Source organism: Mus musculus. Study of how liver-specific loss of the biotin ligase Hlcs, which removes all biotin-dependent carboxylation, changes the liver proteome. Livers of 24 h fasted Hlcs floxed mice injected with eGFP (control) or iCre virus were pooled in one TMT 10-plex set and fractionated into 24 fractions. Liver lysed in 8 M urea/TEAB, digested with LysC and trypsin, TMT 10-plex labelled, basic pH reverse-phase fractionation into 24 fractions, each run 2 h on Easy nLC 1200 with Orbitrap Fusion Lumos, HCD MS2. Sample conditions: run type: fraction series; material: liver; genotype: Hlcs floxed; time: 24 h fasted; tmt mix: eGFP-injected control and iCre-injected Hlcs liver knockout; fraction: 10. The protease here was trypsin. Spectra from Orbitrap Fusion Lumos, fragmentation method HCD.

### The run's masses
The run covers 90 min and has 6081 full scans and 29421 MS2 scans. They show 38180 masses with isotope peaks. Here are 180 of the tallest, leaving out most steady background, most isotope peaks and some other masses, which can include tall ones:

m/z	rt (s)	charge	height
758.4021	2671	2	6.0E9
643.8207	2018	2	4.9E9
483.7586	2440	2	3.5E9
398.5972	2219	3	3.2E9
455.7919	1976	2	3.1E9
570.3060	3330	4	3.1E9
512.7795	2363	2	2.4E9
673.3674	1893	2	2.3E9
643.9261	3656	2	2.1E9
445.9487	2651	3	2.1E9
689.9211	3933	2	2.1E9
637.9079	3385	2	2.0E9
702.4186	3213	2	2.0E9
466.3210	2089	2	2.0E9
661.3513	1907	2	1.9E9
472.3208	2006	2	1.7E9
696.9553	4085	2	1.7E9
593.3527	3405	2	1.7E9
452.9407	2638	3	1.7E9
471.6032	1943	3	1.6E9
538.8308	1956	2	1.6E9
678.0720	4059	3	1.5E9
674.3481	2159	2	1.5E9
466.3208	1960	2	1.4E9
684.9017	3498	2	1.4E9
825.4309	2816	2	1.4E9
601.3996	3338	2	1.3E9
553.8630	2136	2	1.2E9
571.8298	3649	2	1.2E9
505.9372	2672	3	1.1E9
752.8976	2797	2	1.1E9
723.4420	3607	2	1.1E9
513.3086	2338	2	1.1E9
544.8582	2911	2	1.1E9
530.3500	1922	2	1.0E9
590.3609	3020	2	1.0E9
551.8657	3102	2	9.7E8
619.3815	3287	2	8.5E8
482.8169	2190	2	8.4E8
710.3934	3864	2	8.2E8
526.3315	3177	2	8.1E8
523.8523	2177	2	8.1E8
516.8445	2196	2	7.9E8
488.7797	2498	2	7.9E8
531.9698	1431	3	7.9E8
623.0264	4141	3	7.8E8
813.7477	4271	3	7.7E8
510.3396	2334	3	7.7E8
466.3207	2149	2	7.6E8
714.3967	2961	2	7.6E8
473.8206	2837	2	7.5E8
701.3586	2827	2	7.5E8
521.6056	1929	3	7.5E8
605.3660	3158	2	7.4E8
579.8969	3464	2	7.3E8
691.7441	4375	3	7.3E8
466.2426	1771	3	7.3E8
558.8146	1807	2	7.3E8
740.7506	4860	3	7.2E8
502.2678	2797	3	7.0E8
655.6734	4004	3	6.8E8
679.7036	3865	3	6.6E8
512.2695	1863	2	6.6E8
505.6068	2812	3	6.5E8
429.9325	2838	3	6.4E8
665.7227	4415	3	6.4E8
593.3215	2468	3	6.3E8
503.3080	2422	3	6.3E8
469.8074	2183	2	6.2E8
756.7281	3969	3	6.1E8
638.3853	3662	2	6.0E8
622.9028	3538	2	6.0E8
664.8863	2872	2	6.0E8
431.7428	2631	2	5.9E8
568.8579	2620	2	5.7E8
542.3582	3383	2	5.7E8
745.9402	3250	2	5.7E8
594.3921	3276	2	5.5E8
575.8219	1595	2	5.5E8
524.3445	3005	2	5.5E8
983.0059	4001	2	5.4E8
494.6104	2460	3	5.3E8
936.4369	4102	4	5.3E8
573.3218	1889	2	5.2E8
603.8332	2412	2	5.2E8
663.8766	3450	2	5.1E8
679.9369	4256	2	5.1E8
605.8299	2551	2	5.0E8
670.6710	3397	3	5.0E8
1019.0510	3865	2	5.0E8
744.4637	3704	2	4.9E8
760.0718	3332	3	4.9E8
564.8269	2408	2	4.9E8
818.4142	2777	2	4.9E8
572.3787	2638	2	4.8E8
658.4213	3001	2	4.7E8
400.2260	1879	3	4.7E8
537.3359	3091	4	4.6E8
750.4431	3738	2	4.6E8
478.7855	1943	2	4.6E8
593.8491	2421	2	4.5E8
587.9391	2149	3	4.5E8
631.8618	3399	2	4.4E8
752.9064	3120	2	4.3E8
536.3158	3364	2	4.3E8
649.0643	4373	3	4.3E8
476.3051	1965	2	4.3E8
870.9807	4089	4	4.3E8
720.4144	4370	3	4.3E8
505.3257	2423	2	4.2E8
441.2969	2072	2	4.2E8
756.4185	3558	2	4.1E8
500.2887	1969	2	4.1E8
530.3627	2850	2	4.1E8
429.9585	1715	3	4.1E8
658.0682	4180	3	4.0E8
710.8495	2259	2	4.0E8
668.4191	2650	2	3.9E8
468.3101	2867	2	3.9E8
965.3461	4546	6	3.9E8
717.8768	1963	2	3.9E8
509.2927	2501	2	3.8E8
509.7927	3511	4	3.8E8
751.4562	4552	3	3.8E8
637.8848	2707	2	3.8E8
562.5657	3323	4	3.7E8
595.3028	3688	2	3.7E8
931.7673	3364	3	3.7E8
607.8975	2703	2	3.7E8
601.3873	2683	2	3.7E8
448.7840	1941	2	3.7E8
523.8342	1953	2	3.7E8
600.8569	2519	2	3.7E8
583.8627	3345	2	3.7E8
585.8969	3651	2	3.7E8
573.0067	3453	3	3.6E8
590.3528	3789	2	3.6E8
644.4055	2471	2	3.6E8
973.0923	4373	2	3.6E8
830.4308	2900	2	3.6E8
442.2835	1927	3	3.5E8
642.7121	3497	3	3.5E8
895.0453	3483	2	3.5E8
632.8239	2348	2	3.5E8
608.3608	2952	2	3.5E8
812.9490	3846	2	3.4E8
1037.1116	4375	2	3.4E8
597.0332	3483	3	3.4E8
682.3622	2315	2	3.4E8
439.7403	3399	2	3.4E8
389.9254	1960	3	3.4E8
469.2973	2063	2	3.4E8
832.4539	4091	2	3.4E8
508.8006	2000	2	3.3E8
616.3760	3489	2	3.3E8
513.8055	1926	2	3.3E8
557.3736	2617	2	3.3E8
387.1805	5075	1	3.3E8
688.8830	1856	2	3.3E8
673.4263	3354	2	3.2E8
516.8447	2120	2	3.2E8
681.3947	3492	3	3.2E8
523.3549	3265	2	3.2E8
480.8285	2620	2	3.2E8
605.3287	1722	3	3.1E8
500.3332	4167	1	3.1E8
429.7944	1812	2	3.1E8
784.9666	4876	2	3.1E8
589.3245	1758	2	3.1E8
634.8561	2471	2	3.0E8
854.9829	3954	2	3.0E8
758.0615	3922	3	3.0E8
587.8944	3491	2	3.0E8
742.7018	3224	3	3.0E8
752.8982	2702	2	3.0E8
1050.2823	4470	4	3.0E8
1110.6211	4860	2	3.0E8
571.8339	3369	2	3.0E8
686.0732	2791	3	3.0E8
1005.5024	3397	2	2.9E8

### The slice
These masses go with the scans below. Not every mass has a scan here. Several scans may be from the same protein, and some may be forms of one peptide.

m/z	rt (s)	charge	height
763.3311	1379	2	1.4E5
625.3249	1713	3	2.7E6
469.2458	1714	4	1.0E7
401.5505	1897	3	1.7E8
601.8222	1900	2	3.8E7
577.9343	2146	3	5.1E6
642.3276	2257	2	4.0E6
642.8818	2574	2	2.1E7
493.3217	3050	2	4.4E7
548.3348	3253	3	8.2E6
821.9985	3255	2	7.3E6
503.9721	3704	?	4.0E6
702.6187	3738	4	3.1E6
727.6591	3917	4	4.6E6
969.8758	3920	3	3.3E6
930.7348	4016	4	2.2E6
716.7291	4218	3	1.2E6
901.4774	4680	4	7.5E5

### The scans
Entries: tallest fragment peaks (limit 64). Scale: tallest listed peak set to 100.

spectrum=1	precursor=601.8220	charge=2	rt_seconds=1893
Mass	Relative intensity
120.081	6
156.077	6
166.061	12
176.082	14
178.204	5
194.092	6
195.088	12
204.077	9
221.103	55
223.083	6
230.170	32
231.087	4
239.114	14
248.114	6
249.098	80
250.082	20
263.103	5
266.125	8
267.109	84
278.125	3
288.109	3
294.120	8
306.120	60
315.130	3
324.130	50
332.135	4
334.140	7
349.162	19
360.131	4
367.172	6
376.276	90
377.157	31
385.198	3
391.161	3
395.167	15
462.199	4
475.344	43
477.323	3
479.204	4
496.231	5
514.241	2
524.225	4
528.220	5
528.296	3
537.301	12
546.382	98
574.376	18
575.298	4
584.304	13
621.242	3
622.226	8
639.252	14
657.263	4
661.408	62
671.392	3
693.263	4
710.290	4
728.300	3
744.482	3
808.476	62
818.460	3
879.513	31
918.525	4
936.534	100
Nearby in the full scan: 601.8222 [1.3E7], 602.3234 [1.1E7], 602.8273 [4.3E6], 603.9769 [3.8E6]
Candidate peptides:
  EHGAFDAVK(tmt) | high, 99%
Protein: C-1-tetrahydrofolate synthase, cytoplasmic (Mthfd1, Q922D8)
Ions assigned: 376.28 = y1+, 475.34 = y2+, 546.38 = y3+, 661.41 = y4+, 808.48 = y5+, 879.51 = y6+, 936.53 = y7+, 537.30 = y8++, 267.11 = b2+, 324.13 = b3+, 395.17 = b4+, 657.26 = b6+, 728.30 = b7+, 918.53 = y7-H2O+, 528.30 = y8-H2O++, 249.10 = b2-H2O+, 306.12 = b3-H2O+, 377.16 = b4-H2O+, 524.23 = b5-H2O+, 639.25 = b6-H2O+, 710.29 = b7-H2O+, 239.11 = a2+, 367.17 = a4+, 195.09 = int HG, 263.10 = int FD, 266.13 = int HGA, 334.14 = int AFD, 391.16 = int GAFD, 120.08 = immonium F, 230.17 = cleaved tag

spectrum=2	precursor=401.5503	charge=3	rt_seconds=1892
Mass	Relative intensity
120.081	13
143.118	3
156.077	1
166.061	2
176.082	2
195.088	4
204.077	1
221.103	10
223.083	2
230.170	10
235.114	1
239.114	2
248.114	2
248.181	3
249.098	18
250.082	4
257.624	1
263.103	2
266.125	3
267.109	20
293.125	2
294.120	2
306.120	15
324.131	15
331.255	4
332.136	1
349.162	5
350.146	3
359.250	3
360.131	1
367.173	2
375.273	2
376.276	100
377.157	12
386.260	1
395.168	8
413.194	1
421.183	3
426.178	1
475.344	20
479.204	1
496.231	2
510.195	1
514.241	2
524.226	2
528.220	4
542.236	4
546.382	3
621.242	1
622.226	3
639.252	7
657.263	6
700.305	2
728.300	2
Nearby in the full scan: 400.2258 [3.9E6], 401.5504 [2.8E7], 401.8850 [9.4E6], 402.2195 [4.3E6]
The same neutral mass as scan 1, at another charge and at about the same time. The peaks in common include scan 1's b2+, b3+, b4+, b6+, b7+, y1+, y2+ and y3+.
Candidate peptides:
  EHGAFDAVK(tmt) | high, 99%
Protein: C-1-tetrahydrofolate synthase, cytoplasmic (Mthfd1, Q922D8)
Ions assigned: 376.28 = y1+, 475.34 = y2+, 546.38 = y3+, 267.11 = b2+, 324.13 = b3+, 395.17 = b4+, 542.24 = b5+, 657.26 = b6+, 728.30 = b7+, 359.25 = y1-NH3+, 249.10 = b2-H2O+, 306.12 = b3-H2O+, 377.16 = b4-H2O+, 524.23 = b5-H2O+, 639.25 = b6-H2O+, 239.11 = a2+, 367.17 = a4+, 514.24 = a5+, 700.31 = a7+, 195.09 = int HG, 263.10 = int FD, 266.13 = int HGA, 413.19 = int HGAF, 120.08 = immonium F, 230.17 = cleaved tag

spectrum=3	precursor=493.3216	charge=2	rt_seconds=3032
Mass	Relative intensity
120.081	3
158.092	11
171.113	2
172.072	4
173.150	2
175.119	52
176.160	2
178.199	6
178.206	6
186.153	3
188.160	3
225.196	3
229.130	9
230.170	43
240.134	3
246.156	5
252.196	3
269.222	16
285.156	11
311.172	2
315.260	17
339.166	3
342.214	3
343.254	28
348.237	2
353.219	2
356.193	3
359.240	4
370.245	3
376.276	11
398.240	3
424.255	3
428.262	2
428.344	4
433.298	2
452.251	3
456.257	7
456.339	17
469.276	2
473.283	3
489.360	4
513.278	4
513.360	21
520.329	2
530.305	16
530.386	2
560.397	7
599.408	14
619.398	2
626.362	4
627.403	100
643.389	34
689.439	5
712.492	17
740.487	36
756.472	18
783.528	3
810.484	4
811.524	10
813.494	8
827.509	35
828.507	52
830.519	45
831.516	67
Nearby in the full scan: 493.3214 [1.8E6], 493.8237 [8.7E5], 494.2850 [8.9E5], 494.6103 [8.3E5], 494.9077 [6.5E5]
Candidate peptides:
  (tmt)-LIGNLAR | high, 99%
Protein: C-1-tetrahydrofolate synthase, cytoplasmic (Mthfd1, Q922D8)
Ions assigned: 175.12 = y1+, 246.16 = y2+, 359.24 = y3+, 473.28 = y4+, 530.31 = y5+, 643.39 = y6+, 343.25 = b1+, 456.34 = b2+, 513.36 = b3+, 627.40 = b4+, 740.49 = b5+, 811.52 = b6+, 158.09 = y1-NH3+, 229.13 = y2-NH3+, 342.21 = y3-NH3+, 456.26 = y4-NH3+, 513.28 = y5-NH3+, 626.36 = y6-NH3+, 315.26 = a1+, 428.34 = a2+, 599.41 = a4+, 712.49 = a5+, 783.53 = a6+, 171.11 = int IG, 172.07 = int GN, 285.16 = int IGN, 356.19 = int GNLA, 398.24 = int IGNL, 230.17 = cleaved tag

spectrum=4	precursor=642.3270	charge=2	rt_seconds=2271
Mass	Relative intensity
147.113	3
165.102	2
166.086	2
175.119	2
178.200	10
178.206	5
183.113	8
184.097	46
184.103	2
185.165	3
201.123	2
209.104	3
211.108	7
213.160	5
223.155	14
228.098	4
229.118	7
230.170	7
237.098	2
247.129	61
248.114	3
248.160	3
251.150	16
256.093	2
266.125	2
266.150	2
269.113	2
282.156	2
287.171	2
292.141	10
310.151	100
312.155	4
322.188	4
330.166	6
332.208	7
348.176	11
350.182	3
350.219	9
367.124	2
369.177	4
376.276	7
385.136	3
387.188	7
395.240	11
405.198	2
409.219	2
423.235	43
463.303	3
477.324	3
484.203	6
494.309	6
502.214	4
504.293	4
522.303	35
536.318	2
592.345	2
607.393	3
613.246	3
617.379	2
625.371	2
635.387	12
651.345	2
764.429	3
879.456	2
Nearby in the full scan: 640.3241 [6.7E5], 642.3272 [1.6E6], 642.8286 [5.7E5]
Candidate peptides: unknown

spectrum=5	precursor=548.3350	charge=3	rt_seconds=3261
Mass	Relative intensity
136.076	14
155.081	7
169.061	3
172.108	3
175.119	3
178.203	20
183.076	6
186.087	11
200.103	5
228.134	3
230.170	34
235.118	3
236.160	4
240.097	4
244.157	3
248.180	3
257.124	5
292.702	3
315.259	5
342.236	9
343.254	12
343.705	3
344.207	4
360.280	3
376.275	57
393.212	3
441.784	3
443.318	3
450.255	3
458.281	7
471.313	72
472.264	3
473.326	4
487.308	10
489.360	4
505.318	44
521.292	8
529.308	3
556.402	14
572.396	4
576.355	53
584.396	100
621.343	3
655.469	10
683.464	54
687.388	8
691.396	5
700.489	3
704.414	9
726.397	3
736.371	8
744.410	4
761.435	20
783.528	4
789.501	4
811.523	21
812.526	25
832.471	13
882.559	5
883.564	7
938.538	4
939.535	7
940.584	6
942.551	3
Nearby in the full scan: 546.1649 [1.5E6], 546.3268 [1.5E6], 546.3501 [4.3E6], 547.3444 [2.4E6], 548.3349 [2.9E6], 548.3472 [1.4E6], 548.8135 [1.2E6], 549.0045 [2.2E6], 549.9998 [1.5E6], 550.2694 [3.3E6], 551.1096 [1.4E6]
Candidate peptides:
  (tmt)-LQLVQAGQAEK(tmt) | high, 99%
Protein: Phenylalanine--tRNA ligase alpha subunit (Farsa, Q8C0C7)
Ions assigned: 376.28 = y1+, 505.32 = y2+, 576.36 = y3+, 704.41 = y4+, 761.44 = y5+, 832.47 = y6+, 343.25 = b1+, 471.31 = b2+, 584.40 = b3+, 683.46 = b4+, 811.52 = b5+, 882.56 = b6+, 487.31 = y2-H2O+, 244.16 = y2-H2O++, 687.39 = y4-NH3+, 343.71 = y4-H2O++, 744.41 = y5-NH3+, 315.26 = a1+, 443.32 = a2+, 556.40 = a3+, 655.47 = a4+, 783.53 = a5+, 172.11 = int QA-CO, 186.09 = int GQ, 200.10 = int QA, 228.13 = int VQ, 257.12 = int QAG, 230.17 = cleaved tag

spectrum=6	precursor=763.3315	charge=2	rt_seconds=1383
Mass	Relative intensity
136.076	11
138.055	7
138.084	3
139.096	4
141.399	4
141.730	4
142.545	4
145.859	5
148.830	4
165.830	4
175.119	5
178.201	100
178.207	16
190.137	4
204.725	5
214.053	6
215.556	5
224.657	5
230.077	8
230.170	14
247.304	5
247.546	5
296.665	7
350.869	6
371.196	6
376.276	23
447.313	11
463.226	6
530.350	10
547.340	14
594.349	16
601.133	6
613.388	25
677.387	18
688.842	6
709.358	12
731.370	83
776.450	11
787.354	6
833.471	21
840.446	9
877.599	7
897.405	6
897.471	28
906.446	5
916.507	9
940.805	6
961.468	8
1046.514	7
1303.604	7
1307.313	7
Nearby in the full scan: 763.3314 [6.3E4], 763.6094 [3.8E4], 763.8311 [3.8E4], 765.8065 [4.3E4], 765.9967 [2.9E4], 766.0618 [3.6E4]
Candidate peptides: unassigned

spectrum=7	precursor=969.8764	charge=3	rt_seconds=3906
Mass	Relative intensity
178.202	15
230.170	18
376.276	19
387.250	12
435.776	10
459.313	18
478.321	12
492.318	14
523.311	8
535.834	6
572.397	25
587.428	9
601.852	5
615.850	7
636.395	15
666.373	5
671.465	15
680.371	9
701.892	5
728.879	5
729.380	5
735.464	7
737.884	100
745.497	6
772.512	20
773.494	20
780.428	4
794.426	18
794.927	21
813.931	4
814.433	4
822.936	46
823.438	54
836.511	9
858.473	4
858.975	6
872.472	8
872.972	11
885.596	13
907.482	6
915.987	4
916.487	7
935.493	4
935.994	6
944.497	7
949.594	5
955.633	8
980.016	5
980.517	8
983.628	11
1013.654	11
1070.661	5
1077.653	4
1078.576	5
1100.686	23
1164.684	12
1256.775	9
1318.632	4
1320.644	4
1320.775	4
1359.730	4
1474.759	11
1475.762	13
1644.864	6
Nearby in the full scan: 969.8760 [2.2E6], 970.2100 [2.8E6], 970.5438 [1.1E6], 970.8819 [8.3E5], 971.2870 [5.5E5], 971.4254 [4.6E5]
Candidate peptides:
  (tmt)-K(tmt)GEPISC(cam)EDLGVSGALTVLM(ox)K(tmt) | high, 99%
Protein: C-1-tetrahydrofolate synthase, cytoplasmic (Mthfd1, Q922D8)
Ions assigned: 376.28 = y1+, 523.31 = y2+, 636.40 = y3+, 735.46 = y4+, 836.51 = y5+, 949.59 = y6+, 1077.65 = y8+, 1164.68 = y9+, 1320.78 = y11+, 587.43 = b1+, 773.49 = b3+, 387.25 = b3++, 435.78 = b4++, 983.63 = b5+, 492.32 = b5++, 1070.66 = b6+, 535.83 = b6++, 615.85 = b7++, 1359.73 = b8+, 680.37 = b8++, 1474.76 = b9+, 737.88 = b9++, 794.43 = b10++, 1644.86 = b11+, 822.94 = b11++, 872.47 = b12++, 915.99 = b13++, 944.50 = b14++, 980.02 = b15++, 459.31 = y2-CH4SO+, 572.40 = y3-CH4SO+, 671.47 = y4-CH4SO+, 772.51 = y5-CH4SO+, 885.60 = y6-CH4SO+, 1013.65 = y8-CH4SO+, 1100.69 = y9-CH4SO+, 1256.78 = y11-CH4SO+, 728.88 = b9-H2O++, 813.93 = b11-H2O++, 907.48 = b13-NH3++, 935.49 = b14-H2O++, 1078.58 = b17-NH3++, 745.50 = a3+, 955.63 = a5+, 230.17 = cleaved tag, 729.38 = b9-H2O++ 13C, 794.93 = b10++ 13C, 814.43 = b11-H2O++ 13C, 823.44 = b11++ 13C, 872.97 = b12++ 13C, 916.49 = b13++ 13C, 935.99 = b14-H2O++ 13C, 980.52 = b15++ 13C, 1475.76 = b9+ 13C

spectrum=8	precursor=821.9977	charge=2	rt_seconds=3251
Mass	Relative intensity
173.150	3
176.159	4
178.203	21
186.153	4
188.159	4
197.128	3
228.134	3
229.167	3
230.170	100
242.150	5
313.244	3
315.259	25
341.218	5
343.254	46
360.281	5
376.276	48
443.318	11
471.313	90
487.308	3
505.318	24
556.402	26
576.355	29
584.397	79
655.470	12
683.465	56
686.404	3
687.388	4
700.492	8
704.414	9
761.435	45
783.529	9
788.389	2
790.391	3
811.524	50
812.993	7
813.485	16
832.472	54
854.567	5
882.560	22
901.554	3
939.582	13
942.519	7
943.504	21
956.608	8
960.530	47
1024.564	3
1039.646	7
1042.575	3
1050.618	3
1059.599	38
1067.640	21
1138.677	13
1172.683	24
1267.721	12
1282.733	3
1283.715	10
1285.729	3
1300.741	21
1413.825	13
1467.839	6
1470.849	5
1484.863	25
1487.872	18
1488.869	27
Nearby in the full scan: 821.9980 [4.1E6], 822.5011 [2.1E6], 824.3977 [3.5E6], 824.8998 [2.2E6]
The same neutral mass as scan 5, in a different charge state and at about the same time. Recurring here: that scan's b5+, b6+, y1+, y2+, y3+, y4+, y5+ and y6+.
Candidate peptides:
  (tmt)-LQLVQAGQAEK(tmt) | high, 99%
Protein: Phenylalanine--tRNA ligase alpha subunit (Farsa, Q8C0C7)
Ions assigned: 376.28 = y1+, 505.32 = y2+, 576.36 = y3+, 704.41 = y4+, 761.44 = y5+, 832.47 = y6+, 960.53 = y7+, 1059.60 = y8+, 1172.68 = y9+, 1300.74 = y10+, 343.25 = b1+, 471.31 = b2+, 584.40 = b3+, 683.47 = b4+, 811.52 = b5+, 882.56 = b6+, 939.58 = b7+, 1067.64 = b8+, 1138.68 = b9+, 1267.72 = b10+, 487.31 = y2-H2O+, 686.40 = y4-H2O+, 687.39 = y4-NH3+, 942.52 = y7-H2O+, 943.50 = y7-NH3+, 1042.58 = y8-NH3+, 1282.73 = y10-H2O+, 1283.72 = y10-NH3+, 1050.62 = b8-NH3+, 315.26 = a1+, 443.32 = a2+, 556.40 = a3+, 655.47 = a4+, 783.53 = a5+, 854.57 = a6+, 1039.65 = a8+, 812.99 = precursor-H2O++, 813.49 = precursor-NH3++, 228.13 = int VQ, 242.15 = int QL, 341.22 = int QLV, 230.17 = cleaved tag

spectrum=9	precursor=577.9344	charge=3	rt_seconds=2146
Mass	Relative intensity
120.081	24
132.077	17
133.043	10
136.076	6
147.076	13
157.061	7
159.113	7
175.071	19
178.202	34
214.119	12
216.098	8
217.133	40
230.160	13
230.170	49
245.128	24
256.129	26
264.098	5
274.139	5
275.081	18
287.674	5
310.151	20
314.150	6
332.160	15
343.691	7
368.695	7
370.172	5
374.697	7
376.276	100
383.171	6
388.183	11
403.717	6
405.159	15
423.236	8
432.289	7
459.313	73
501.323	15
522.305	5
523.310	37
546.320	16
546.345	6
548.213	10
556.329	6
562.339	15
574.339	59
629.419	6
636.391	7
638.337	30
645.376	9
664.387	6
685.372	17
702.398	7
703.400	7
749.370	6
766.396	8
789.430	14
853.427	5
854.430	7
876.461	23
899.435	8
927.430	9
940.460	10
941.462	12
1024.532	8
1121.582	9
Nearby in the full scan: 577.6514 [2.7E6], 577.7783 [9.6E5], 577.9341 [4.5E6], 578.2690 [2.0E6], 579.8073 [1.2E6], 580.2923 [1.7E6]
Candidate peptides:
  SSVNC(cam)PFSSQDM(ox)K(tmt) | high, 99%
Protein: ATP-dependent RNA helicase A (Dhx9, O70133)
Ions assigned: 376.28 = y1+, 523.31 = y2+, 638.34 = y3+, 766.40 = y4+, 853.43 = y5+, 940.46 = y6+, 175.07 = b2+, 274.14 = b3+, 388.18 = b4+, 548.21 = b5+, 459.31 = y2-CH4SO+, 574.34 = y3-CH4SO+, 702.40 = y4-CH4SO+, 749.37 = y4-NH3+, 374.70 = y4-H2O++, 789.43 = y5-CH4SO+, 876.46 = y6-CH4SO+, 157.06 = b2-H2O+, 256.13 = b3-H2O+, 370.17 = b4-H2O+, 147.08 = a2+, 314.15 = int PFS-H2O, 332.16 = int PFS, 405.16 = int C(cam)PF, 120.08 = immonium F, 133.04 = immonium C(cam), 230.17 = cleaved tag

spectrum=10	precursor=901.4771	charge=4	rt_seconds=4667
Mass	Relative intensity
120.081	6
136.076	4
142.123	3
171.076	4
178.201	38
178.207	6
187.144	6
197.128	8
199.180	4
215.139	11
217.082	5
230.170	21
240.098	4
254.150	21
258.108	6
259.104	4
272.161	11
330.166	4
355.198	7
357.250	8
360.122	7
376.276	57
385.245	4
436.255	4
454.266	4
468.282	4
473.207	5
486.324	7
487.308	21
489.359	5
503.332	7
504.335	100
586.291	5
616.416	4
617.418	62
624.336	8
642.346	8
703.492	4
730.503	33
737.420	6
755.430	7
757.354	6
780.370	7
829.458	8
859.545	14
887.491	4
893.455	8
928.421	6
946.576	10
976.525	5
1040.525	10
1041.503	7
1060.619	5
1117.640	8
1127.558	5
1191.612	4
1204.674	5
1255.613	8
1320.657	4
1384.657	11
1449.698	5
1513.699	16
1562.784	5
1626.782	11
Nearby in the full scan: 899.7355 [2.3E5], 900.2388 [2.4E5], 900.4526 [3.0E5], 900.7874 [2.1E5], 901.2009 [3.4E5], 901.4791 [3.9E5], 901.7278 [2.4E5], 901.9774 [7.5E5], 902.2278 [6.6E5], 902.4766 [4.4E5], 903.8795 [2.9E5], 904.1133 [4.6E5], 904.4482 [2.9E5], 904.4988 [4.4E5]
Candidate peptides:
  LTGLTSSIPDM(ox)ILGHLFSQEELSGNSELIQK(tmt) | fairly high, 85%
Protein: Protein NDRG2 (Ndrg2, Q9QYG0)
Ions assigned: 376.28 = y1+, 504.34 = y2+, 617.42 = y3+, 730.50 = y4+, 859.55 = y5+, 946.58 = y6+, 1060.62 = y7+, 1117.64 = y8+, 1204.67 = y9+, 215.14 = b2+, 272.16 = b3+, 385.25 = b4+, 486.32 = y2-H2O+, 487.31 = y2-NH3+, 197.13 = b2-H2O+, 254.15 = b3-H2O+, 468.28 = b5-H2O+, 642.35 = b7-H2O+, 755.43 = b8-H2O+, 1320.66 = b25-NH3++, 187.14 = a2+, 357.25 = a4+, 217.08 = int SE, 240.10 = int QE-H2O, 258.11 = int QE, 259.10 = int SGN, 330.17 = int ELS, 360.12 = int PDM(ox), 473.21 = int IPDM(ox), 586.29 = int PDM(ox)IL, 120.08 = immonium F, 230.17 = cleaved tag

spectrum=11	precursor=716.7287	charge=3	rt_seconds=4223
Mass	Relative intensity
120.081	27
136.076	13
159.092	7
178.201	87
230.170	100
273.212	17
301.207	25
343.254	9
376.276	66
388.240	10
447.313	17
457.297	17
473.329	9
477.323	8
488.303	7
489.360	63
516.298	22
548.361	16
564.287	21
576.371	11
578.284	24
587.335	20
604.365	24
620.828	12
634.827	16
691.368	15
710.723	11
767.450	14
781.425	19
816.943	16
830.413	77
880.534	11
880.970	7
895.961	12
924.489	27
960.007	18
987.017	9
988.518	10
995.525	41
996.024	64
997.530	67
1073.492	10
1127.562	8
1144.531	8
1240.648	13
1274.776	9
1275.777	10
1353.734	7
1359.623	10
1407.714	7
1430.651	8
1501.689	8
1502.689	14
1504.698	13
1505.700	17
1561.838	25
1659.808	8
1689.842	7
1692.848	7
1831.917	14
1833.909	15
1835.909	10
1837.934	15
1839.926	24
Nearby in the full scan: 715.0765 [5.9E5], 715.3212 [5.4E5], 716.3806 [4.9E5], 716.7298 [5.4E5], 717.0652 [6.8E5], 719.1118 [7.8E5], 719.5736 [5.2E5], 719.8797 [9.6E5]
Candidate peptides: no peptide assigned

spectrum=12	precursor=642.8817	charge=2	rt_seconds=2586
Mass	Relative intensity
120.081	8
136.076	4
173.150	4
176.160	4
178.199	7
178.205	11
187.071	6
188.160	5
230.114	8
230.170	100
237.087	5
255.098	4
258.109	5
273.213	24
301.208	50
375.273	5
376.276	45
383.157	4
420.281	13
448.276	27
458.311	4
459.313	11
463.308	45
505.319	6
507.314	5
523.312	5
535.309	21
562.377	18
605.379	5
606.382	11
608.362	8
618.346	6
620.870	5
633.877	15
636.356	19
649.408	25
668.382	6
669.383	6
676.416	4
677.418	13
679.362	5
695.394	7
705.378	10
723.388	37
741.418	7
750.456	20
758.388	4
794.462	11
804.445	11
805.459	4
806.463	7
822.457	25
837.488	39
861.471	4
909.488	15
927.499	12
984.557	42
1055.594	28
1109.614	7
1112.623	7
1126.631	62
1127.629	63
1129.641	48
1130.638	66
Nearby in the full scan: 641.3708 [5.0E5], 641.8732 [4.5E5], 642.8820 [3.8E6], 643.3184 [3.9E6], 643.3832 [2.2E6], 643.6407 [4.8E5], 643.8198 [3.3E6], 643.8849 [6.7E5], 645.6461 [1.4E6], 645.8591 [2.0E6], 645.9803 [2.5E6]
Candidate peptides:
  (tmt)-AFSTSVSK(tmt) | high, 99%
Protein: Phenylalanine--tRNA ligase alpha subunit (Farsa, Q8C0C7)
Ions assigned: 376.28 = y1+, 463.31 = y2+, 562.38 = y3+, 649.41 = y4+, 750.46 = y5+, 837.49 = y6+, 984.56 = y7+, 301.21 = b1+, 448.28 = b2+, 535.31 = b3+, 636.36 = b4+, 723.39 = b5+, 822.46 = b6+, 909.49 = b7+, 618.35 = b4-H2O+, 705.38 = b5-H2O+, 804.45 = b6-H2O+, 273.21 = a1+, 420.28 = a2+, 507.31 = a3+, 608.36 = a4+, 695.39 = a5+, 794.46 = a6+, 633.88 = precursor-H2O++, 120.08 = immonium F, 230.17 = cleaved tag

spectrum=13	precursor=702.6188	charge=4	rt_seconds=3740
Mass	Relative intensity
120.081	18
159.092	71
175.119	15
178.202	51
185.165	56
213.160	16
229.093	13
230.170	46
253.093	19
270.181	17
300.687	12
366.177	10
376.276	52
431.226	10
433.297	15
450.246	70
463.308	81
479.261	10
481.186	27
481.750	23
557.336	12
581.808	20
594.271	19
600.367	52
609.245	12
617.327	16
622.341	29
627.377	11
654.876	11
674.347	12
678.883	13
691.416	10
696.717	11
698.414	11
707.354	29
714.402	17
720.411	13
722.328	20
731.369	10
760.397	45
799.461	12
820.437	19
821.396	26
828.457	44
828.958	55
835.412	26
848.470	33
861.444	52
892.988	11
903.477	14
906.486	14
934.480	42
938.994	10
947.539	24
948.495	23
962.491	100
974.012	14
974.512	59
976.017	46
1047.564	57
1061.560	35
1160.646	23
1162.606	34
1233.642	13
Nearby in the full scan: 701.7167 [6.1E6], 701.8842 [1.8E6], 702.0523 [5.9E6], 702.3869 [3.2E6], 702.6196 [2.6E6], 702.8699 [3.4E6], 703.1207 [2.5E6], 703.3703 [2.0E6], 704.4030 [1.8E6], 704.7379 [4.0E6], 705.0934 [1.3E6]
Candidate peptides:
  IVGAPMHDLLLWNNATVTTC(cam)HSK(tmt) | high, 99%
Protein: C-1-tetrahydrofolate synthase, cytoplasmic (Mthfd1, Q922D8)
Ions assigned: 376.28 = y1+, 463.31 = y2+, 600.37 = y3+, 300.69 = y3++, 760.40 = y4+, 861.44 = y5+, 431.23 = y5++, 962.49 = y6+, 481.75 = y6++, 1061.56 = y7+, 1162.61 = y8+, 581.81 = y8++, 1233.64 = y9+, 617.33 = y9++, 674.35 = y10++, 731.37 = y11++, 213.16 = b2+, 270.18 = b3+, 821.40 = b8+, 934.48 = b9+, 1047.56 = b10+, 1160.65 = b11+, 974.01 = b18++, 185.17 = a2+, 906.49 = a9+, 229.09 = int NN, 253.09 = int HD, 366.18 = int HDL, 479.26 = int HDLL, 481.19 = int PMHD, 594.27 = int PMHDL, 707.35 = int PMHDLL, 159.09 = immonium W, 230.17 = cleaved tag

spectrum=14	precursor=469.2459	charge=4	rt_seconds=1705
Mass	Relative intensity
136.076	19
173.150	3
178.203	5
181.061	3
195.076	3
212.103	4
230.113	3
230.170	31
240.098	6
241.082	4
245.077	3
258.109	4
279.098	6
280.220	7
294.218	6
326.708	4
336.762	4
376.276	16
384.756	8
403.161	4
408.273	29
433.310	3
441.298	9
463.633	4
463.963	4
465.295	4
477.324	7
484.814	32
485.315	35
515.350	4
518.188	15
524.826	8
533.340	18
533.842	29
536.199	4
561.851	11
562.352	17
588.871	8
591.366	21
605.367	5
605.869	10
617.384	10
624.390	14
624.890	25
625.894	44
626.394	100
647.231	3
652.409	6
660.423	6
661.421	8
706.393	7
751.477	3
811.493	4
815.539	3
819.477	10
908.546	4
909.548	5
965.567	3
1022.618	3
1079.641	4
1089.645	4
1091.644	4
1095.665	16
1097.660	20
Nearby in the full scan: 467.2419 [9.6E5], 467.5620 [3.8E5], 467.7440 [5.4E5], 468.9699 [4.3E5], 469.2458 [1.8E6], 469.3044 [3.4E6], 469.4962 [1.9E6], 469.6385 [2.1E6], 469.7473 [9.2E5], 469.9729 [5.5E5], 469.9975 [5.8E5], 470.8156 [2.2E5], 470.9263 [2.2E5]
Candidate peptides:
  QEYDESGPSIVHRK(tmt) | high, 99%
Protein: Actin, cytoplasmic 2 (Actg1, P63260) (or a close relative)
Ions assigned: 376.28 = y1+, 384.76 = y4++, 441.30 = y5++, 484.81 = y6++, 533.34 = y7++, 561.85 = y8++, 605.37 = y9++, 258.11 = b2+, 536.20 = b4+, 515.35 = y2-NH3+, 652.41 = y3-NH3+, 326.71 = y3-NH3++, 751.48 = y4-NH3+, 524.83 = y7-NH3++, 240.10 = b2-H2O+, 241.08 = b2-NH3+, 403.16 = b3-H2O+, 518.19 = b4-H2O+, 647.23 = b5-H2O+, 230.11 = a2+, 136.08 = immonium Y, 230.17 = cleaved tag, 485.32 = y6++ 13C

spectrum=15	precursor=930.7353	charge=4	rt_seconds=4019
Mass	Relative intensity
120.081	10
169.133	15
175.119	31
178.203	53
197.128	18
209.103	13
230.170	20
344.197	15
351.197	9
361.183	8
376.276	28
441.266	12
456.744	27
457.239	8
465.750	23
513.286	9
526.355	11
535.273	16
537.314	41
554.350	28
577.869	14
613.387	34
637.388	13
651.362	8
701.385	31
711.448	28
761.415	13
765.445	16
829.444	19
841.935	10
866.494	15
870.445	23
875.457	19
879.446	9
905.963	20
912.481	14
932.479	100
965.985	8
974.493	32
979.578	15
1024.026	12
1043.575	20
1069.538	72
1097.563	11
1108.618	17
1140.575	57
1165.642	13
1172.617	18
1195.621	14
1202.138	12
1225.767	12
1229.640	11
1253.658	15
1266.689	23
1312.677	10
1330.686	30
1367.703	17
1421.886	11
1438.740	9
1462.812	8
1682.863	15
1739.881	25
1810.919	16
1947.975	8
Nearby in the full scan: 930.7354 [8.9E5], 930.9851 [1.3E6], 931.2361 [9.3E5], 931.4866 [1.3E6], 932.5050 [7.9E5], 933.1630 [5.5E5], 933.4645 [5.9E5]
Candidate peptides:
  (tmt)-PNLM(ox)QTLEGTPVFVHAGPFANIAHGNSSIIADR | high, 99%
Protein: C-1-tetrahydrofolate synthase, cytoplasmic (Mthfd1, Q922D8)
Ions assigned: 175.12 = y1+, 361.18 = y3+, 761.42 = y7+, 875.46 = y8+, 932.48 = y9+, 1069.54 = y10+, 535.27 = y10++, 1140.58 = y11+, 1253.66 = y12+, 1367.70 = y13+, 1438.74 = y14+, 1682.86 = y16+, 841.94 = y16++, 1739.88 = y17+, 870.45 = y17++, 1810.92 = y18+, 905.96 = y18++, 1947.98 = y19+, 974.49 = y19++, 1024.03 = y20++, 1097.56 = y21++, 1195.62 = y23++, 441.27 = b2+, 554.35 = b3+, 701.39 = b4+, 829.44 = b5+, 1043.58 = b7+, 1172.62 = b8+, 1229.64 = b9+, 1330.69 = b10+, 457.24 = y4-NH3+, 965.99 = y19-NH3++, 637.39 = b4-CH4SO+, 765.45 = b5-CH4SO+, 866.49 = b6-CH4SO+, 912.48 = b6-H2O+, 979.58 = b7-CH4SO+, 1108.62 = b8-CH4SO+, 1165.64 = b9-CH4SO+, 1266.69 = b10-CH4SO+, 1312.68 = b10-H2O+, 1462.81 = b12-CH4SO+, 526.36 = a3+, 169.13 = int PV-CO, 197.13 = int PV, 209.10 = int HA, 344.20 = int PVF, 651.36 = int PVFVHA, 120.08 = immonium F, 230.17 = cleaved tag

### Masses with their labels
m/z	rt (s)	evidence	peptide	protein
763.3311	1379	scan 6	unknown	-
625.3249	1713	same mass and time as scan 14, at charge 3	QEYDESGPSIVHRK(tmt)	Actg1 (or a close relative)
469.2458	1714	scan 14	QEYDESGPSIVHRK(tmt)	Actg1 (or a close relative)
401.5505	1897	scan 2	EHGAFDAVK(tmt)	Mthfd1
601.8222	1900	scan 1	EHGAFDAVK(tmt)	Mthfd1
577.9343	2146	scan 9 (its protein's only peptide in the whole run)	SSVNC(cam)PFSSQDM(ox)K(tmt)	Dhx9 (rests on one peptide)
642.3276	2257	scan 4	unknown	-
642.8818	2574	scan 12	(tmt)-AFSTSVSK(tmt)	Farsa
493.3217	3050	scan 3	(tmt)-LIGNLAR	Mthfd1
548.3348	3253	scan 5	(tmt)-LQLVQAGQAEK(tmt)	Farsa
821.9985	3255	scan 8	(tmt)-LQLVQAGQAEK(tmt)	Farsa
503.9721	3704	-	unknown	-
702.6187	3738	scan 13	IVGAPMHDLLLWNNATVTTC(cam)HSK(tmt)	Mthfd1
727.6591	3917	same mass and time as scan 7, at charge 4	(tmt)-K(tmt)GEPISC(cam)EDLGVSGALTVLM(ox)K(tmt)	Mthfd1
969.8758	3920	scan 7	(tmt)-K(tmt)GEPISC(cam)EDLGVSGALTVLM(ox)K(tmt)	Mthfd1
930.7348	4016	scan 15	(tmt)-PNLM(ox)QTLEGTPVFVHAGPFANIAHGNSSIIADR	Mthfd1
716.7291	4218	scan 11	unknown	-
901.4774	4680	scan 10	LTGLTSSIPDM(ox)ILGHLFSQEELSGNSELIQK(tmt)	Ndrg2

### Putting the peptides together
- Scans 1, 2, 3, 7, 13 and 15: 5 peptides of C-1-tetrahydrofolate synthase, cytoplasmic (Mthfd1, Q922D8). These scans cover residues 176-198, 330-336, 596-616, 621-653 and 776-784 of its 935 residues.
- Scans 5, 8 and 12: 2 peptides of Phenylalanine--tRNA ligase alpha subunit (Farsa, Q8C0C7). These scans cover residues 140-150 and 180-187 of its 508 residues.